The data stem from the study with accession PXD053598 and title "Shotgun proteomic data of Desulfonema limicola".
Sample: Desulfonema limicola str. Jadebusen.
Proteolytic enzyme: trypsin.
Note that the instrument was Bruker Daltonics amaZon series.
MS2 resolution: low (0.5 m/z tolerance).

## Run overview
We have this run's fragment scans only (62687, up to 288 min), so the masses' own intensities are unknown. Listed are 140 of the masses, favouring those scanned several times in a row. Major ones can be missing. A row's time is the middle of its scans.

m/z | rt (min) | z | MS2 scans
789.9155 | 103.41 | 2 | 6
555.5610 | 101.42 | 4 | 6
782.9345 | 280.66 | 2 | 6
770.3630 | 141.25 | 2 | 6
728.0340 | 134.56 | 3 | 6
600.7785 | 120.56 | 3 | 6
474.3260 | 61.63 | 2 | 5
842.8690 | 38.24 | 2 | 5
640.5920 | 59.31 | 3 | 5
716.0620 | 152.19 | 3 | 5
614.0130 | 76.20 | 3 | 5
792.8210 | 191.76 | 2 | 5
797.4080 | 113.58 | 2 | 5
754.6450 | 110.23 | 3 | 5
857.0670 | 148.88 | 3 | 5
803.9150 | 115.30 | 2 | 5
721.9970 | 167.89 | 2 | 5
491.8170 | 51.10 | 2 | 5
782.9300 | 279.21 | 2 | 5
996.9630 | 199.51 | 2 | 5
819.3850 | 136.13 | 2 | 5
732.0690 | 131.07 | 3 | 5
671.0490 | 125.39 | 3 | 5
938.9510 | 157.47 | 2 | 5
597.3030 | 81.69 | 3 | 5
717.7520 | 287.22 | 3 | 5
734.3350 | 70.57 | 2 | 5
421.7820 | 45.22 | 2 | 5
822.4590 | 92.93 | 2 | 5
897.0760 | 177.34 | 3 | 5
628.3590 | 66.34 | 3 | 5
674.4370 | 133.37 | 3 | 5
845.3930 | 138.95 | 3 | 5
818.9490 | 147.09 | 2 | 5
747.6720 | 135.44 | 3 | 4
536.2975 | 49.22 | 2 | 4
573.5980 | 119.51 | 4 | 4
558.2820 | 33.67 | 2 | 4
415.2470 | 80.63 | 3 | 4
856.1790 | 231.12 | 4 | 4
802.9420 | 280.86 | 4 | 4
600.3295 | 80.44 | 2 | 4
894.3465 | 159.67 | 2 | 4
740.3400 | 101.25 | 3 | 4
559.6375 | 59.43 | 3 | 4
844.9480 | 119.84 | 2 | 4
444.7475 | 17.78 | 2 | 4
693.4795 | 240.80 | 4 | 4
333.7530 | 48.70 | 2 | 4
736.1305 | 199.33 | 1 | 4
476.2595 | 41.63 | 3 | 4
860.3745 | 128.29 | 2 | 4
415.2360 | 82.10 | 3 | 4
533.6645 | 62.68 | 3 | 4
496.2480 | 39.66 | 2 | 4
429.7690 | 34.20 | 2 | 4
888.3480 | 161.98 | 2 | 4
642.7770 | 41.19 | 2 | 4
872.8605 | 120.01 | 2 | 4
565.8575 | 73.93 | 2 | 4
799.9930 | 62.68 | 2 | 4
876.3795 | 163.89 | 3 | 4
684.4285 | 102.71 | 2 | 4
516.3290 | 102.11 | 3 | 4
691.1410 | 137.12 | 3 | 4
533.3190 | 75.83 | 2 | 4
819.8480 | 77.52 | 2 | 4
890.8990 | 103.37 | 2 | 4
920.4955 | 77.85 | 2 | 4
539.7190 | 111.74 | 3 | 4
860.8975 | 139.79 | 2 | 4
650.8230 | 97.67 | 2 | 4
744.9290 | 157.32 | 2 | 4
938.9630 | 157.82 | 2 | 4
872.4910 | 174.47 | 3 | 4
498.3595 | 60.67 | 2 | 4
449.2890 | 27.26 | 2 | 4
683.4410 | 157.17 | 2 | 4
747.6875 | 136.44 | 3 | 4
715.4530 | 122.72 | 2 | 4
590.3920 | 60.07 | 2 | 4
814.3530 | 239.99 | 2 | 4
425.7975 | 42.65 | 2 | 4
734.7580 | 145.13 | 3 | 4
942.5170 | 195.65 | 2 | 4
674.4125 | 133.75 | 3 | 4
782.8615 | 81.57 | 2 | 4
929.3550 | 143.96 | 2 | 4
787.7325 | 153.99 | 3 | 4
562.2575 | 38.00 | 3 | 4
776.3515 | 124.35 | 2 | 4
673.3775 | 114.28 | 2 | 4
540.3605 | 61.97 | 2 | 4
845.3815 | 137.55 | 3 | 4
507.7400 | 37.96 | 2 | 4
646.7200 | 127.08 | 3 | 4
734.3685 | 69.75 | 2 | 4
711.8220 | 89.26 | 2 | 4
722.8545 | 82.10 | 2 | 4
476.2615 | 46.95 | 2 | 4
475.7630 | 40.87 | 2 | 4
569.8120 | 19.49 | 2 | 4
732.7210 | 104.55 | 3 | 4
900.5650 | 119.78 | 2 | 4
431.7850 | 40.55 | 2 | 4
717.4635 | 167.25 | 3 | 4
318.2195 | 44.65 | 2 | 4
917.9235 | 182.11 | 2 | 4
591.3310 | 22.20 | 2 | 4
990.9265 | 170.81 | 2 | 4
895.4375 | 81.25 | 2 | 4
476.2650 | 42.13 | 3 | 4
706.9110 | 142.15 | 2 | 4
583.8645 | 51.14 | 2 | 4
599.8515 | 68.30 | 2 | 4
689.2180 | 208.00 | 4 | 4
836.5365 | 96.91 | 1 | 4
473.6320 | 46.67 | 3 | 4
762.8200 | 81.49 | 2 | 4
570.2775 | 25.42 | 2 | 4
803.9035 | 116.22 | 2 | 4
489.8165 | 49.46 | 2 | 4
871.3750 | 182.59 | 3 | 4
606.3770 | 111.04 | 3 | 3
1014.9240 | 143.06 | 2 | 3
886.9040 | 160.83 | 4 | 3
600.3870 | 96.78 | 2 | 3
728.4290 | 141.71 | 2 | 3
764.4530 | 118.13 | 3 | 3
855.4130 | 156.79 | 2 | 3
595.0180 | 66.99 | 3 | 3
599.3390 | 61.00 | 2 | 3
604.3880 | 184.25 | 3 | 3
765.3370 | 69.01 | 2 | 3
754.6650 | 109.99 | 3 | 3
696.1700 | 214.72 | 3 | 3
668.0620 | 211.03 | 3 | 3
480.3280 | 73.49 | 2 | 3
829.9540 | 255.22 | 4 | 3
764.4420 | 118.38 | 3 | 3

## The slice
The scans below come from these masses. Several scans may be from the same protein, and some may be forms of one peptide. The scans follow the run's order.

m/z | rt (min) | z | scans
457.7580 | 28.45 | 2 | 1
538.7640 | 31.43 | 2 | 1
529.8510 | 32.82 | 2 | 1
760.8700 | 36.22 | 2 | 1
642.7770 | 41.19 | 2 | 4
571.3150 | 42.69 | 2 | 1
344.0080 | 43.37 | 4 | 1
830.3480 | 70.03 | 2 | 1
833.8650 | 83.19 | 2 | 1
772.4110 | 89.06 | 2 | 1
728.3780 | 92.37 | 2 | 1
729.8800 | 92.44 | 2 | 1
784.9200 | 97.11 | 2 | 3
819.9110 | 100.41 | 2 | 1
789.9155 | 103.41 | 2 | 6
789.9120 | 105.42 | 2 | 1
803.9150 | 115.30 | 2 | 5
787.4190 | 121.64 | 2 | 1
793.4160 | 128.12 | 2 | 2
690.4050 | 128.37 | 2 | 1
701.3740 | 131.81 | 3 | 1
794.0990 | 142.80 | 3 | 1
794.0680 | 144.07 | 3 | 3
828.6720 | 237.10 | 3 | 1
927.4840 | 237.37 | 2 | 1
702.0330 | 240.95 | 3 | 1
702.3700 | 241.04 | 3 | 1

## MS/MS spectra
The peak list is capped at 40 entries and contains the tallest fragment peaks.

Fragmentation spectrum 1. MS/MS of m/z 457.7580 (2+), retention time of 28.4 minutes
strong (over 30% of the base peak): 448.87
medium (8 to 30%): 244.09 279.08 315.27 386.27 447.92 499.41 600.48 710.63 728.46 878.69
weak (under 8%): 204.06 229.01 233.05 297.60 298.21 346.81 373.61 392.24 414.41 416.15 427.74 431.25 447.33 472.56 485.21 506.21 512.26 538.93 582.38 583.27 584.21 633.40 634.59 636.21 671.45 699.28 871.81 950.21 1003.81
Possible sequences:
1) ADQTLAAPK | 0.99
Source protein: Transferase I domain-containing protein (dnl_18840, A0A975B6A1)
Assignments:
244.09: y2
386.27: y4
499.41: y5
600.48: y6
728.46: y7
416.15: b4
671.45: b7
512.26: b5-NH3
315.27: y3 or b3
448.87: parent-H2O^2+

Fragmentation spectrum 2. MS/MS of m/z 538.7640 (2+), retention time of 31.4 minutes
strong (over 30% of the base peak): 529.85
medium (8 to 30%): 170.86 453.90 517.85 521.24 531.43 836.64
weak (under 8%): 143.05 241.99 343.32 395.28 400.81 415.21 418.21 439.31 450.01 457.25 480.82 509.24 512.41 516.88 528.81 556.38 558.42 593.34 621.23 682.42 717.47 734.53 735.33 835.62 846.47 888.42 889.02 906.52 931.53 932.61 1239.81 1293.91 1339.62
Possible sequences:
1) GLATSDHTFK | 0.90
Source protein: 3-hydroxybutyryl-CoA dehydrogenase (hbd, A0A975GHS0)
Assignments:
395.28: y3
734.53: y6
835.62: y7
418.21: y7^2+
906.52: y8
453.90: y8^2+
170.86: b2
343.32: b4
682.42: b7
717.47: y6-NH3
888.42: y8-H2O
143.05: a2
529.85: parent-H2O^2+

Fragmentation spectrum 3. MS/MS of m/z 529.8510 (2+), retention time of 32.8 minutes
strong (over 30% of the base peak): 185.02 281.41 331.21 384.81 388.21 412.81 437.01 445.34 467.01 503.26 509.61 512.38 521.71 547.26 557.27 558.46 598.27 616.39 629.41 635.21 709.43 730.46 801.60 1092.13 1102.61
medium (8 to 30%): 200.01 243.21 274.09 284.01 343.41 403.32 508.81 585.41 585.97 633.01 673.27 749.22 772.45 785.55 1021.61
Possible sequences: unidentified

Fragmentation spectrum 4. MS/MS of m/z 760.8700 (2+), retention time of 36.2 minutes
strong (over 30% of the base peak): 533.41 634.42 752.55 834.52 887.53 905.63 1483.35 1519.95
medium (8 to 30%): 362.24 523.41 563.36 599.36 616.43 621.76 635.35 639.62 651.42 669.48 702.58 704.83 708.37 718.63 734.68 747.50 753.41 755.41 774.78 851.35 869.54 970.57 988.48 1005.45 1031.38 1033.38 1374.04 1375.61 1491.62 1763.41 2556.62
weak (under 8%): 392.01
Possible sequences:
1) IEGSTQASITGNNTK | 0.99
Source protein: Immunoglobulin-like fold-containing (dnl_50070, A0A975BC41)
Assignments:
362.24: y3
533.41: y5
634.42: y6
747.50: y7
834.52: y8
905.63: y9
704.83: y14^2+
616.43: b6
887.53: b9
988.48: b10
599.36: b6-NH3
669.48: b7-H2O
869.54: b9-H2O
970.57: b10-H2O
635.35: y6 iso1

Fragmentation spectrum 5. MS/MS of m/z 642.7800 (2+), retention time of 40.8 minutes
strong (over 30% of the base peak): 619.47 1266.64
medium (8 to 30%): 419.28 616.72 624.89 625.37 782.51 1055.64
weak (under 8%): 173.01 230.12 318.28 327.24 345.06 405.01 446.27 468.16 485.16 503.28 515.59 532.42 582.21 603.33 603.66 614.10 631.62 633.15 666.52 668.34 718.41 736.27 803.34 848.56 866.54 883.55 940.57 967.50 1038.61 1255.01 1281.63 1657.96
Possible sequences:
1) NDDGTYSITGNK | 0.99
Source protein: Acyl-CoA dehydrogenase (acdA4, A0A975BB68)
Assignments:
318.28: y3
419.28: y4
532.42: y5
619.47: y6
782.51: y7
883.55: y8
940.57: y9
1055.64: y10
230.12: b2
345.06: b3
503.28: b5
666.52: b6
967.50: b9
1038.61: y10-NH3
327.24: b3-H2O
485.16: b5-H2O
736.27: b7-NH3
848.56: b8-H2O

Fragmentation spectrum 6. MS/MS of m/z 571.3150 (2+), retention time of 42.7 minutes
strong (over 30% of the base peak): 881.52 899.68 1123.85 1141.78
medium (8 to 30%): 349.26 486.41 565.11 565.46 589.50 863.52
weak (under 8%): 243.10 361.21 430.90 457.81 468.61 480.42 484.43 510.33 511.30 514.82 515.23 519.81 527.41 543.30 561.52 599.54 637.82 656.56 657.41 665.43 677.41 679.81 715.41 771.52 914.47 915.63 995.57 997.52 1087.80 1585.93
Possible sequences:
1) LEQTALHMAK | 0.99
Source protein: Acyl-CoA dehydrogenase (acdA4, A0A975BB68)
Assignments:
349.26: y3
486.41: y4
599.54: y5
771.52: y7
899.68: y8
514.82: y9^2+
243.10: b2
543.30: b5
656.56: b6
995.57: b9
881.52: y8-H2O

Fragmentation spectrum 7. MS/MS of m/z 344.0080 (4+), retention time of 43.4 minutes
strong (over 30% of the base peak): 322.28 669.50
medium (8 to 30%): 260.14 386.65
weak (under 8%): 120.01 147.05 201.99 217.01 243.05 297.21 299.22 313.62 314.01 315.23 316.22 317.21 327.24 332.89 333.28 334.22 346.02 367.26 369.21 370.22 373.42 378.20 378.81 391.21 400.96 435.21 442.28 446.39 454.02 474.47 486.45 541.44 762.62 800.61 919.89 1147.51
Possible sequences: not identified

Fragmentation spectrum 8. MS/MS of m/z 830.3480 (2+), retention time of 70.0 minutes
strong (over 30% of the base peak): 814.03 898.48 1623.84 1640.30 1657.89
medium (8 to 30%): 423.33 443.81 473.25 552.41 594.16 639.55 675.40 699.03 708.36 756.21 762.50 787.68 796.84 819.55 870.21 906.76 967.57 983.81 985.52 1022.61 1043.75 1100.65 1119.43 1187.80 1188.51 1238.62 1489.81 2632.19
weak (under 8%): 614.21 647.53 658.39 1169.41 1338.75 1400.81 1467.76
Possible sequences:
1) IMVESDSGSDSETFR | 0.99
Source protein: Immunoglobulin-like fold-containing (dnl_50070, A0A975BC41)
Assignments:
423.33: y3
552.41: y4
639.55: y5
898.48: y8
985.52: y9
1100.65: y10
1187.80: y11
594.16: y11^2+
708.36: y13^2+
473.25: b4
675.40: b6
762.50: b7
819.55: b8
906.76: b9
1338.75: b13
967.57: y9-H2O
1169.41: y11-H2O
658.39: b6-NH3
1467.76: b14-H2O
647.53: a6

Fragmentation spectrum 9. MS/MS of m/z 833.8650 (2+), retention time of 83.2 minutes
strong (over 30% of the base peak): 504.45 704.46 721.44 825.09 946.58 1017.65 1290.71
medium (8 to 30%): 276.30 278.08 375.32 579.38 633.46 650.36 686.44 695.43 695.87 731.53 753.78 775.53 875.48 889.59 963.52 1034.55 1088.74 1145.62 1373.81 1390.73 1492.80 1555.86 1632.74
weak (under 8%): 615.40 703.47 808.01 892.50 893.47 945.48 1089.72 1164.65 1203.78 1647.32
Possible sequences:
1) YNVSDAAGNAAEEVTR | 0.99
Source protein: Immunoglobulin-like fold-containing and DUF5011 (dnl_07800, A0A975B4D6)
Assignments:
276.30: y2
375.32: y3
504.45: y4
633.46: y5
704.46: y6
775.53: y7
889.59: y8
946.58: y9
1017.65: y10
1088.74: y11
1203.78: y12
1290.71: y13
695.43: y14^2+
278.08: b2
579.38: b5
650.36: b6
721.44: b7
892.50: b9
963.52: b10
1034.55: b11
1492.80: b15
615.40: y5-H2O
703.47: b7-H2O
875.48: b9-NH3
945.48: b10-H2O
1145.62: b12-H2O
1373.81: b14-H2O
686.44: y6-H2O or y14-H2O^2+
825.09: parent-H2O^2+
1089.72: y11 iso1

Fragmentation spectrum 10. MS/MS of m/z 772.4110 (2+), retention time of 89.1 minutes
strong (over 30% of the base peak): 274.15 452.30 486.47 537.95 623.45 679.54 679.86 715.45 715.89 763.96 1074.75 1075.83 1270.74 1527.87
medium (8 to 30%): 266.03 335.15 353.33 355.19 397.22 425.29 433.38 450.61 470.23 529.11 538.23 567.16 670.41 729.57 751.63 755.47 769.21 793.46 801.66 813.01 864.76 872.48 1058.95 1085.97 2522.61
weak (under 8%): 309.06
Possible sequences:
1) DAPSVPIIQHPDVR | 0.99
Source protein: Acyl-CoA dehydrogenase (acdA4, A0A975BB68)
Assignments:
274.15: y2
486.47: y4
623.45: y5
751.63: y6
864.76: y7
1074.75: y9
537.95: y9^2+
679.54: y12^2+
470.23: b5
567.16: b6
793.46: b8
1058.95: b10
1270.74: b12
529.11: y9-H2O^2+
670.41: y12-H2O^2+
266.03: b3-H2O
353.33: b4-H2O
452.30: b5-H2O
1075.83: y9 iso1

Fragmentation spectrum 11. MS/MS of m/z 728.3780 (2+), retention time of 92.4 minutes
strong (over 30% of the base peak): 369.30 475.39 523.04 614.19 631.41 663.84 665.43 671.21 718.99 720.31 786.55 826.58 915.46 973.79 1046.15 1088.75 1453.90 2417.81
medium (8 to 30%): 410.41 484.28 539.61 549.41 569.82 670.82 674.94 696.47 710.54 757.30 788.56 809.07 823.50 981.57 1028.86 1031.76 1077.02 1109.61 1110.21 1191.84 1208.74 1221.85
Possible sequences:
1) EVAQLEDPVGAVTK | 0.99
Source protein: Gamma-glutamyl phosphate reductase (proA, A0A975B6E1)
Assignments:
475.39: y5
671.21: y7
786.55: y8
915.46: y9
1028.86: y10
614.19: y12^2+
663.84: y13^2+
981.57: b9
1109.61: b11
1208.74: b12
569.82: y11-H2O^2+
410.41: b4-H2O
1191.84: b12-NH3
757.30: a7
718.99: parent-H2O^2+
720.31: parent-NH3^2+

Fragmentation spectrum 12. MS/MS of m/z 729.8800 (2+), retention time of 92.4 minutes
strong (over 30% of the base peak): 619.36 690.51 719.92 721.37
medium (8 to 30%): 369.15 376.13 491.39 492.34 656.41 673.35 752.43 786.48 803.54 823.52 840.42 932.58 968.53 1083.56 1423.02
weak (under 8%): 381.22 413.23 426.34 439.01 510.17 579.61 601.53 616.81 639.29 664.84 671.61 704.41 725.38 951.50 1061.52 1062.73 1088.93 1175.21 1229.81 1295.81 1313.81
Possible sequences:
1) INGLEELAQDTQK | 0.99
Source protein: Acyl-CoA dehydrogenase (acdA4, A0A975BB68)
Assignments:
376.13: y3
491.39: y4
619.36: y5
690.51: y6
803.54: y7
932.58: y8
1061.52: y9
656.41: b6
840.42: b8
968.53: b9
1083.56: b10
786.48: y7-NH3
381.22: b4-NH3
510.17: b5-NH3
639.29: b6-NH3
752.43: b7-NH3
823.52: b8-NH3
951.50: b9-NH3
1295.81: b12-NH3
673.35: y6-NH3 or y12^2+

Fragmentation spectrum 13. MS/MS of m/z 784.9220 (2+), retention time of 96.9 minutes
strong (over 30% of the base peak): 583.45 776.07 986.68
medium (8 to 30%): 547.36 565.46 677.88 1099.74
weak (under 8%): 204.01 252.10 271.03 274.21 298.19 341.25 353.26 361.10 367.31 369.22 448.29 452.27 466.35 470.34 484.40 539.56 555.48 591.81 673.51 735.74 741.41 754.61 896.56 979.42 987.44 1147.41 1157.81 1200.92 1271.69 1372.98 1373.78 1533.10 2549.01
Possible sequences:
1) VPTATIPTDVAVAEGK | 0.99
Source protein: Immunoglobulin-like fold-containing and DUF5011 (dnl_07800, A0A975B4D6)
Assignments:
673.51: y7
986.68: y10
1099.74: y11
1200.92: y12
1271.69: y13
1372.98: y14
735.74: y15^2+
298.19: b3
369.22: b4
470.34: b5
583.45: b6
896.56: b9
677.88: y14-H2O^2+
452.27: b5-H2O
565.46: b6-H2O
341.25: a4
555.48: a6
776.07: parent-H2O^2+
1373.78: y14 iso1

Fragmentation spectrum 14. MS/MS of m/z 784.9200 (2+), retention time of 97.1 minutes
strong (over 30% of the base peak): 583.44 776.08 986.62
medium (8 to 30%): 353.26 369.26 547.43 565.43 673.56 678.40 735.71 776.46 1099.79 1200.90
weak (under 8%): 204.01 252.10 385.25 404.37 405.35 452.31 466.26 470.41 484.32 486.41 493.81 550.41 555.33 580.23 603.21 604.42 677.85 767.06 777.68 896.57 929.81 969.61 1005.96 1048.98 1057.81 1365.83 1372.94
The same precursor as scan 13 and at about the same time. The peaks in common include that scan's b6, b9, y7, y10, y11, y12, y14 and y15^2+.
Possible sequences:
1) VPTATIPTDVAVAEGK | 0.99
Source protein: Immunoglobulin-like fold-containing and DUF5011 (dnl_07800, A0A975B4D6)
Assignments:
404.37: y4
673.56: y7
986.62: y10
1099.79: y11
1200.90: y12
1372.94: y14
735.71: y15^2+
369.26: b4
470.41: b5
583.44: b6
896.57: b9
1365.83: b14
486.41: y5-NH3
969.61: y10-NH3
452.31: b5-H2O
565.43: b6-H2O
555.33: a6
776.08: parent-H2O^2+

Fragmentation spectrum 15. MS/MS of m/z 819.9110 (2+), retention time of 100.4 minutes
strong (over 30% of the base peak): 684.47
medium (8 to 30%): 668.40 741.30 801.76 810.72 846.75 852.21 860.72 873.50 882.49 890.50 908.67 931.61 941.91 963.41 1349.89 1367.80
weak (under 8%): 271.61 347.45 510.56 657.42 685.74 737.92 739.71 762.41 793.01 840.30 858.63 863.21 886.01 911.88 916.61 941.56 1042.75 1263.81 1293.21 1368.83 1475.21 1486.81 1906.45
Possible sequences:
1) TGLPIDTTTAGTYTVK | 0.99
Source protein: Immunoglobulin-like fold-containing and DUF5011 (dnl_07800, A0A975B4D6)
Assignments:
347.45: y3
510.56: y4
668.40: y6
739.71: y7
840.30: y8
941.56: y9
1042.75: y10
1367.80: y13
684.47: y13^2+
741.30: y14^2+
1349.89: y13-H2O
882.49: b9-H2O
810.72: parent-H2O^2+
1368.83: y13 iso1

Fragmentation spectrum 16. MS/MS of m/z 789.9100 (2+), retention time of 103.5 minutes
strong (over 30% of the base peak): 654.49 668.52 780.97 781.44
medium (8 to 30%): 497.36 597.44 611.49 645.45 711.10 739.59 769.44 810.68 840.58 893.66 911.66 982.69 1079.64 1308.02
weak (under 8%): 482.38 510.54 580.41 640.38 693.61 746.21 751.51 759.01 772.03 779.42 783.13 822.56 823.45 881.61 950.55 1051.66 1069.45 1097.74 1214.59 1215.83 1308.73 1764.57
Possible sequences:
1) TGLPIDTAAAGTYTVK | 0.99
Source protein: Immunoglobulin-like fold-containing and DUF5011 (dnl_07800, A0A975B4D6)
Assignments:
510.54: y4
611.49: y5
668.52: y6
739.59: y7
810.68: y8
881.61: y9
982.69: y10
1097.74: y11
1308.02: y13
654.49: y13^2+
711.10: y14^2+
482.38: b5
597.44: b6
769.44: b8
840.58: b9
911.66: b10
1079.64: y11-H2O
645.45: y13-H2O^2+
580.41: b6-NH3
751.51: b8-H2O
822.56: b9-H2O
893.66: b10-H2O
950.55: b11-H2O
1051.66: b12-H2O
1215.83: b13-NH3
780.97: parent-H2O^2+

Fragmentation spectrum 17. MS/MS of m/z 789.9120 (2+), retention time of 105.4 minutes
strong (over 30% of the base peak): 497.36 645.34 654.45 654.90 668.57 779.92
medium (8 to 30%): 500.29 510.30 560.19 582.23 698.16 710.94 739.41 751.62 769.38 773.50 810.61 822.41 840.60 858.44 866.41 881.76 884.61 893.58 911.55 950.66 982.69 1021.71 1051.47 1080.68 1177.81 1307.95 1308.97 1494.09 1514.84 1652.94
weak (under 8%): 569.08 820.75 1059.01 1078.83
The same precursor as scan 16, but 2 min later. The peaks in common include scan 16's y6, y7, y8, y9, y10, y13, y13^2+ and y14^2+.
Possible sequences:
1) TGLPIDTAAAGTYTVK | 0.99
Source protein: Immunoglobulin-like fold-containing and DUF5011 (dnl_07800, A0A975B4D6)
Assignments:
510.30: y4
668.57: y6
739.41: y7
810.61: y8
881.76: y9
982.69: y10
1307.95: y13
654.45: y13^2+
710.94: y14^2+
769.38: b8
840.60: b9
911.55: b10
1080.68: y11-NH3
751.62: b8-H2O
822.41: b9-H2O
893.58: b10-H2O
950.66: b11-H2O
1308.97: y13 iso1

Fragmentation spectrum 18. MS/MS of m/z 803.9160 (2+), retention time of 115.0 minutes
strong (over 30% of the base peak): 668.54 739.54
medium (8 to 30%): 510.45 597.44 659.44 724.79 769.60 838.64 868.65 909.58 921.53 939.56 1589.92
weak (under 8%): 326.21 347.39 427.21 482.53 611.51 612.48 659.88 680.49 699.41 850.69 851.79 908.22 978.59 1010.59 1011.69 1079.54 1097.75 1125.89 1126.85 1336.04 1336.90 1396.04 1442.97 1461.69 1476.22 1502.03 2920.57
Possible sequences:
1) TGLPIDTAVAGTYTVK | 0.99
Source protein: Immunoglobulin-like fold-containing and DUF5011 (dnl_07800, A0A975B4D6)
Assignments:
347.39: y3
510.45: y4
611.51: y5
668.54: y6
739.54: y7
838.64: y8
909.58: y9
1010.59: y10
1125.89: y11
1336.04: y13
724.79: y14^2+
482.53: b5
597.44: b6
769.60: b8
868.65: b9
939.56: b10
1097.75: b12
659.44: y13-H2O^2+
680.49: b7-H2O
850.69: b9-H2O
921.53: b10-H2O
978.59: b11-H2O
1079.54: b12-H2O
1442.97: b15-H2O
1336.90: y13 iso1

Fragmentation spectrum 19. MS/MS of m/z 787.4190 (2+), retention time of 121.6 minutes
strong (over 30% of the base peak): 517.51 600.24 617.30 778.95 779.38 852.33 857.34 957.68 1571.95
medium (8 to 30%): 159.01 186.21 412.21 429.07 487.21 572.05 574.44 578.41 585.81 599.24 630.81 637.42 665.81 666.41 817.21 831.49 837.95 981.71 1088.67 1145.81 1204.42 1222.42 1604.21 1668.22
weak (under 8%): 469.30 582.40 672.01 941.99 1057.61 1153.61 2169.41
Possible sequences:
1) WGGQGMPETISLAVK | 0.99
Source protein: Acyl-CoA dehydrogenase (acdA4, A0A975BB68)
Assignments:
517.51: y5
630.81: y6
957.68: y9
1088.67: y10
1145.81: y11
637.42: y12^2+
665.81: y13^2+
429.07: b4
617.30: b6
1057.61: b10
412.21: b4-NH3
469.30: b5-NH3
599.24: b6-H2O
600.24: b6-NH3
779.38: parent-NH3^2+

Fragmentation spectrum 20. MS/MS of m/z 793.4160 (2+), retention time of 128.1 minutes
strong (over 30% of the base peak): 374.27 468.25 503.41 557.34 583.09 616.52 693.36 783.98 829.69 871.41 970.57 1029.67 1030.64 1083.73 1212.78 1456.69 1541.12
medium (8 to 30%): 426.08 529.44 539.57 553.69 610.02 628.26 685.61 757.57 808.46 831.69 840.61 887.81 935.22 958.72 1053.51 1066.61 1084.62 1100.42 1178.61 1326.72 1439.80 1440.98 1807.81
Possible sequences:
1) AEGDAIAENVLENIK | 0.99
Source protein: Uncharacterized protein (dnl_43570, A0A975BAY4)
Assignments:
374.27: y3
503.41: y4
616.52: y5
829.69: y7
958.72: y8
1029.67: y9
693.36: y13^2+
557.34: b6
628.26: b7
757.57: b8
871.41: b9
970.57: b10
1083.73: b11
1212.78: b12
1326.72: b13
1439.80: b14
426.08: b5-H2O
539.57: b6-H2O
1066.61: b11-NH3
529.44: a6
783.98: parent-H2O^2+
1030.64: y9 iso1
1084.62: b11 iso1
1440.98: b14 iso1

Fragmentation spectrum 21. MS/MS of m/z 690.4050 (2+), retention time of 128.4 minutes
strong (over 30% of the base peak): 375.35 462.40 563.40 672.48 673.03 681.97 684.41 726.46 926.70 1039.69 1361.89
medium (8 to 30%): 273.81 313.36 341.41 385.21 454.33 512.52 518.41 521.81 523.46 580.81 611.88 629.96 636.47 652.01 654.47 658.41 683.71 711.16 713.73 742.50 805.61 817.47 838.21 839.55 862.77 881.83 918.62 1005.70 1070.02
Possible sequences:
1) AIGVLSLYTSTVR | 0.99
Source protein: GAF sensor domain-containing protein (dnl_32670, A0A975B8W6)
Assignments:
375.35: y3
462.40: y4
563.40: y5
726.46: y6
839.55: y7
926.70: y8
1039.69: y9
341.41: b4
454.33: b5
654.47: b7
817.47: b8
918.62: b9
1005.70: b10
523.46: b6-H2O
636.47: b7-H2O
313.36: a4

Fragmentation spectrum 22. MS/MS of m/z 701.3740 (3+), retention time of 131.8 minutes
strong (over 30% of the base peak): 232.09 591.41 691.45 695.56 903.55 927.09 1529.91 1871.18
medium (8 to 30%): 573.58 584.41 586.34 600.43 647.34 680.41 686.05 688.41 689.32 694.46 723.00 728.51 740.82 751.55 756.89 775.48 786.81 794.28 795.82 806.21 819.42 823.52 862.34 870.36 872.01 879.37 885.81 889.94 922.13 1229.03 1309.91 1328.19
Possible sequences:
1) ITHIYEGTNGIQAMDLLGR | 0.90
Source protein: Acyl-CoA dehydrogenase (acdA4, A0A975BB68)
Assignments:
232.09: y2
573.58: y5
775.48: y7
903.55: y8
819.42: y15^2+
1529.91: b14
879.37: b16^2+
1871.18: b17
591.41: b11-H2O^2+
927.09: b17-H2O^2+
600.43: b11^2+ or a5
695.56: parent-H2O^3+

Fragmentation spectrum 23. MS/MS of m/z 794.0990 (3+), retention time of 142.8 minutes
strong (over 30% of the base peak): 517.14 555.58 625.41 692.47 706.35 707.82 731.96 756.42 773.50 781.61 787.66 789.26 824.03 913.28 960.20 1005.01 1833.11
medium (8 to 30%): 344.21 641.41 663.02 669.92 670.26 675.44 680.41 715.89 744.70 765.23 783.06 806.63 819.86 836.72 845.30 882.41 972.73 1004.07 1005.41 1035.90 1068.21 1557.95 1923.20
Possible sequences:
1) IFISSGEHNFTDNIIHPVLAR | 0.99
Source protein: Acyl-CoA dehydrogenase (acdA4, A0A975BB68)
Assignments:
555.58: y5
692.47: y6
517.14: y9^2+
824.03: y14^2+
1833.11: y16
1004.07: y18^2+
669.92: y18^3+
707.82: y19^3+
731.96: b13^2+
845.30: b15^2+
913.28: b16^2+
1923.20: b17
1068.21: b19^2+
787.66: y7-H2O
1557.95: b14-H2O

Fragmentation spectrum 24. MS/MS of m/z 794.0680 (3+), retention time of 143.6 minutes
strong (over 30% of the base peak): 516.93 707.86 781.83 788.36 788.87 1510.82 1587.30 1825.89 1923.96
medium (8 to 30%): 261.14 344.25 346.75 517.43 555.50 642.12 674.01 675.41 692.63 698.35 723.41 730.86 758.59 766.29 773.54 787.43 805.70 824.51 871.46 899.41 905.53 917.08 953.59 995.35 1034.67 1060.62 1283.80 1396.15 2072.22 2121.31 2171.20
The same precursor as scan 23. Shared peaks include that scan's y5, y6, y9^2+ and y19^3+.
Possible sequences:
1) IFISSGEHNFTDNIIHPVLAR | 0.90
Source protein: Acyl-CoA dehydrogenase (acdA4, A0A975BB68)
Assignments:
555.50: y5
692.63: y6
805.70: y7
516.93: y9^2+
1396.15: y12
698.35: y12^2+
917.08: y16^2+
1060.62: y19^2+
707.86: y19^3+
261.14: b2
871.46: b8
1825.89: b16
642.12: b17^3+
995.35: y18-H2O^2+

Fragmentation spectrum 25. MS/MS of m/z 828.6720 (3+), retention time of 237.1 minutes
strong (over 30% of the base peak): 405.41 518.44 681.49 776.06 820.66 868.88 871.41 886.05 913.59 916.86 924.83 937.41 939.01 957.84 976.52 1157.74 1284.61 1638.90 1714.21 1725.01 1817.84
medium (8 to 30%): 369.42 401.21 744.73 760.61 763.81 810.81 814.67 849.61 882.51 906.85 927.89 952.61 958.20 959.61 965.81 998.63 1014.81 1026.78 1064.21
Possible sequences:
1) ISDTETPDPDAGGGDGDSDGGC[Carbamidomethyl]FIK via the M+1 peak | 0.55
Source protein: Immunoglobulin-like fold-containing (dnl_50070, A0A975BC41), if the peptide is right
Assignments:
681.49: y6
998.63: y9
1284.61: y13

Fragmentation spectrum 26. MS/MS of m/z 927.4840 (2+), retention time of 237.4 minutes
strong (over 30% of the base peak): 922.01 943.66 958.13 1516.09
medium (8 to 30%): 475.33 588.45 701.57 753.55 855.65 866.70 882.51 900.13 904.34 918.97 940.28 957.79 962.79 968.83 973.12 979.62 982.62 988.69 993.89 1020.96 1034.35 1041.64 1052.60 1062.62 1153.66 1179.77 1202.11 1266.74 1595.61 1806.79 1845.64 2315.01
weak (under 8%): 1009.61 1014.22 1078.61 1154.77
Possible sequences:
1) [Gln->pyro-Glu]-QILHILTADIAEAFGMK | 0.90
Source protein: GAF sensor domain-containing protein (dnl_32670, A0A975B8W6)
Assignments:
753.55: y7
866.70: y8
1052.60: y10
1153.66: y11
1266.74: y12
475.33: b4
588.45: b5
701.57: b6
988.69: b9
855.65: b8-H2O

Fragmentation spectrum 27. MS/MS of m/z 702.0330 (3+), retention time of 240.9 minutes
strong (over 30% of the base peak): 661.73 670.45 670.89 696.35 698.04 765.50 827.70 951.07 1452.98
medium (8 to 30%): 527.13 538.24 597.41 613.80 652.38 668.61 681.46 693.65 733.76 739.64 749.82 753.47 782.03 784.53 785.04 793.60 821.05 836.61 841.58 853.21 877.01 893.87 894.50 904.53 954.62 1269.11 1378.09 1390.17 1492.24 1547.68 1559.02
Possible sequences:
1) KEDLLELIVQSAIDSMDGK | 0.99
Source protein: GAF sensor domain-containing protein (dnl_32670, A0A975B8W6)
Assignments:
652.38: y6
765.50: y7
836.61: y8
753.47: y14^2+
841.58: b7
954.62: b8
670.45: b12^2+
1452.98: b13
784.53: b14^2+
893.87: b16^2+
951.07: b17^2+
661.73: b12-H2O^2+
696.35: parent-H2O^3+

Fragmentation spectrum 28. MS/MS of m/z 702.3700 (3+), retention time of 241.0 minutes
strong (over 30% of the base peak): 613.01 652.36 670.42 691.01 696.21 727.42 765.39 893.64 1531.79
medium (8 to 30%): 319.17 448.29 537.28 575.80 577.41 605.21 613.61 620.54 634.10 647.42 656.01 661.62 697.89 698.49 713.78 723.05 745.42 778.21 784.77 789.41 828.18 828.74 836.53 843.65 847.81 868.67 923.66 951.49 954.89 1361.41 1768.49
Possible sequences:
1) KEDLLELIVQSAIDSMDGK via the M+1 peak | 0.75
2) KEDLLELIVQ[Deamidated]SAIDSMDGK | 0.15
The extra dalton could be deamidation or an isotope peak.
Source protein: GAF sensor domain-containing protein (dnl_32670, A0A975B8W6)
Assignments (best match):
319.17: y3
537.28: y5
652.36: y6
765.39: y7
836.53: y8
575.80: y11^2+
670.42: b12^2+
784.77: b14^2+
828.18: b15^2+
893.64: b16^2+
661.62: b12-H2O^2+
696.21: parent-H2O^3+

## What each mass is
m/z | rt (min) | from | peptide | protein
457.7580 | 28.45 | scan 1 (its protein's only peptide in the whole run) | ADQTLAAPK | Transferase I domain-containing protein (A0A975B6A1) (rests on one peptide)
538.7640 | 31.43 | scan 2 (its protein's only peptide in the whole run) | GLATSDHTFK | hbd (rests on one peptide)
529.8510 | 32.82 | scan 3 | unlabelled | -
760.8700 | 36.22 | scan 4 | IEGSTQASITGNNTK | Immunoglobulin-like fold-containing (A0A975BC41)
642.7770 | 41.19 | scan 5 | NDDGTYSITGNK | acdA4
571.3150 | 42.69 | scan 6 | LEQTALHMAK | acdA4
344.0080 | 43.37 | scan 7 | unlabelled | -
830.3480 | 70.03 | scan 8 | IMVESDSGSDSETFR | Immunoglobulin-like fold-containing (A0A975BC41)
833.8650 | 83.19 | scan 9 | YNVSDAAGNAAEEVTR | Immunoglobulin-like fold-containing and DUF5011 (A0A975B4D6)
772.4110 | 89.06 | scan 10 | DAPSVPIIQHPDVR | acdA4
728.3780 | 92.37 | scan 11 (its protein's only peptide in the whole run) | EVAQLEDPVGAVTK | proA (rests on one peptide)
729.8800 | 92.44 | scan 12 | INGLEELAQDTQK | acdA4
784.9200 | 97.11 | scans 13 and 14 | VPTATIPTDVAVAEGK | Immunoglobulin-like fold-containing and DUF5011 (A0A975B4D6)
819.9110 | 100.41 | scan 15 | TGLPIDTTTAGTYTVK | Immunoglobulin-like fold-containing and DUF5011 (A0A975B4D6)
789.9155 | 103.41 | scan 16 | TGLPIDTAAAGTYTVK | Immunoglobulin-like fold-containing and DUF5011 (A0A975B4D6)
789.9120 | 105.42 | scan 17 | TGLPIDTAAAGTYTVK | Immunoglobulin-like fold-containing and DUF5011 (A0A975B4D6)
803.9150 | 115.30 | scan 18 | TGLPIDTAVAGTYTVK | Immunoglobulin-like fold-containing and DUF5011 (A0A975B4D6)
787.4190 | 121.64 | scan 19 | WGGQGMPETISLAVK | acdA4
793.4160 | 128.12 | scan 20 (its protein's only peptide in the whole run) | AEGDAIAENVLENIK | Uncharacterized protein (A0A975BAY4) (rests on one peptide)
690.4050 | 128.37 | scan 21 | AIGVLSLYTSTVR | GAF sensor domain-containing protein (A0A975B8W6)
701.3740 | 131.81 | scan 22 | ITHIYEGTNGIQAMDLLGR | acdA4
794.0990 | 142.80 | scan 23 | IFISSGEHNFTDNIIHPVLAR | acdA4
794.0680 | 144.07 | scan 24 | IFISSGEHNFTDNIIHPVLAR | acdA4
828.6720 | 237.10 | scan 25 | ISDTETPDPDAGGGDGDSDGGC[Carbamidomethyl]FIK via the M+1 peak (uncertain) | Immunoglobulin-like fold-containing (A0A975BC41), if the peptide is right
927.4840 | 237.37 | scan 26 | [Gln->pyro-Glu]-QILHILTADIAEAFGMK | GAF sensor domain-containing protein (A0A975B8W6)
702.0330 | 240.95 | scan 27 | KEDLLELIVQSAIDSMDGK | GAF sensor domain-containing protein (A0A975B8W6)
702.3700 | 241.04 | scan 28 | KEDLLELIVQSAIDSMDGK via the M+1 peak (uncertain) | GAF sensor domain-containing protein (A0A975B8W6)

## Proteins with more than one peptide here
- Scans 4 and 8: 2 peptides of Immunoglobulin-like fold-containing (dnl_50070, A0A975BC41). These scans cover residues 105-119 and 180-194 of its 1408 residues. Scan 25 may belong here too.
- Scans 5, 6, 10, 12, 19, 22, 23 and 24: 7 peptides of Acyl-CoA dehydrogenase (acdA4, A0A975BB68). These scans cover residues 99-113, 183-215, 335-348, 437-455, 482-494 and 499-508 of its 604 residues.
- Scans 9, 13, 14, 15, 16, 17 and 18: 5 peptides of Immunoglobulin-like fold-containing and DUF5011 (dnl_07800, A0A975B4D6). These scans cover residues 29-44, 218-233, 302-317 and 470-501 of its 582 residues.
- Scans 21, 26, 27 and 28: 3 peptides of GAF sensor domain-containing protein (dnl_32670, A0A975B8W6). These scans cover residues 24-42, 125-137 and 189-205 of its 348 residues.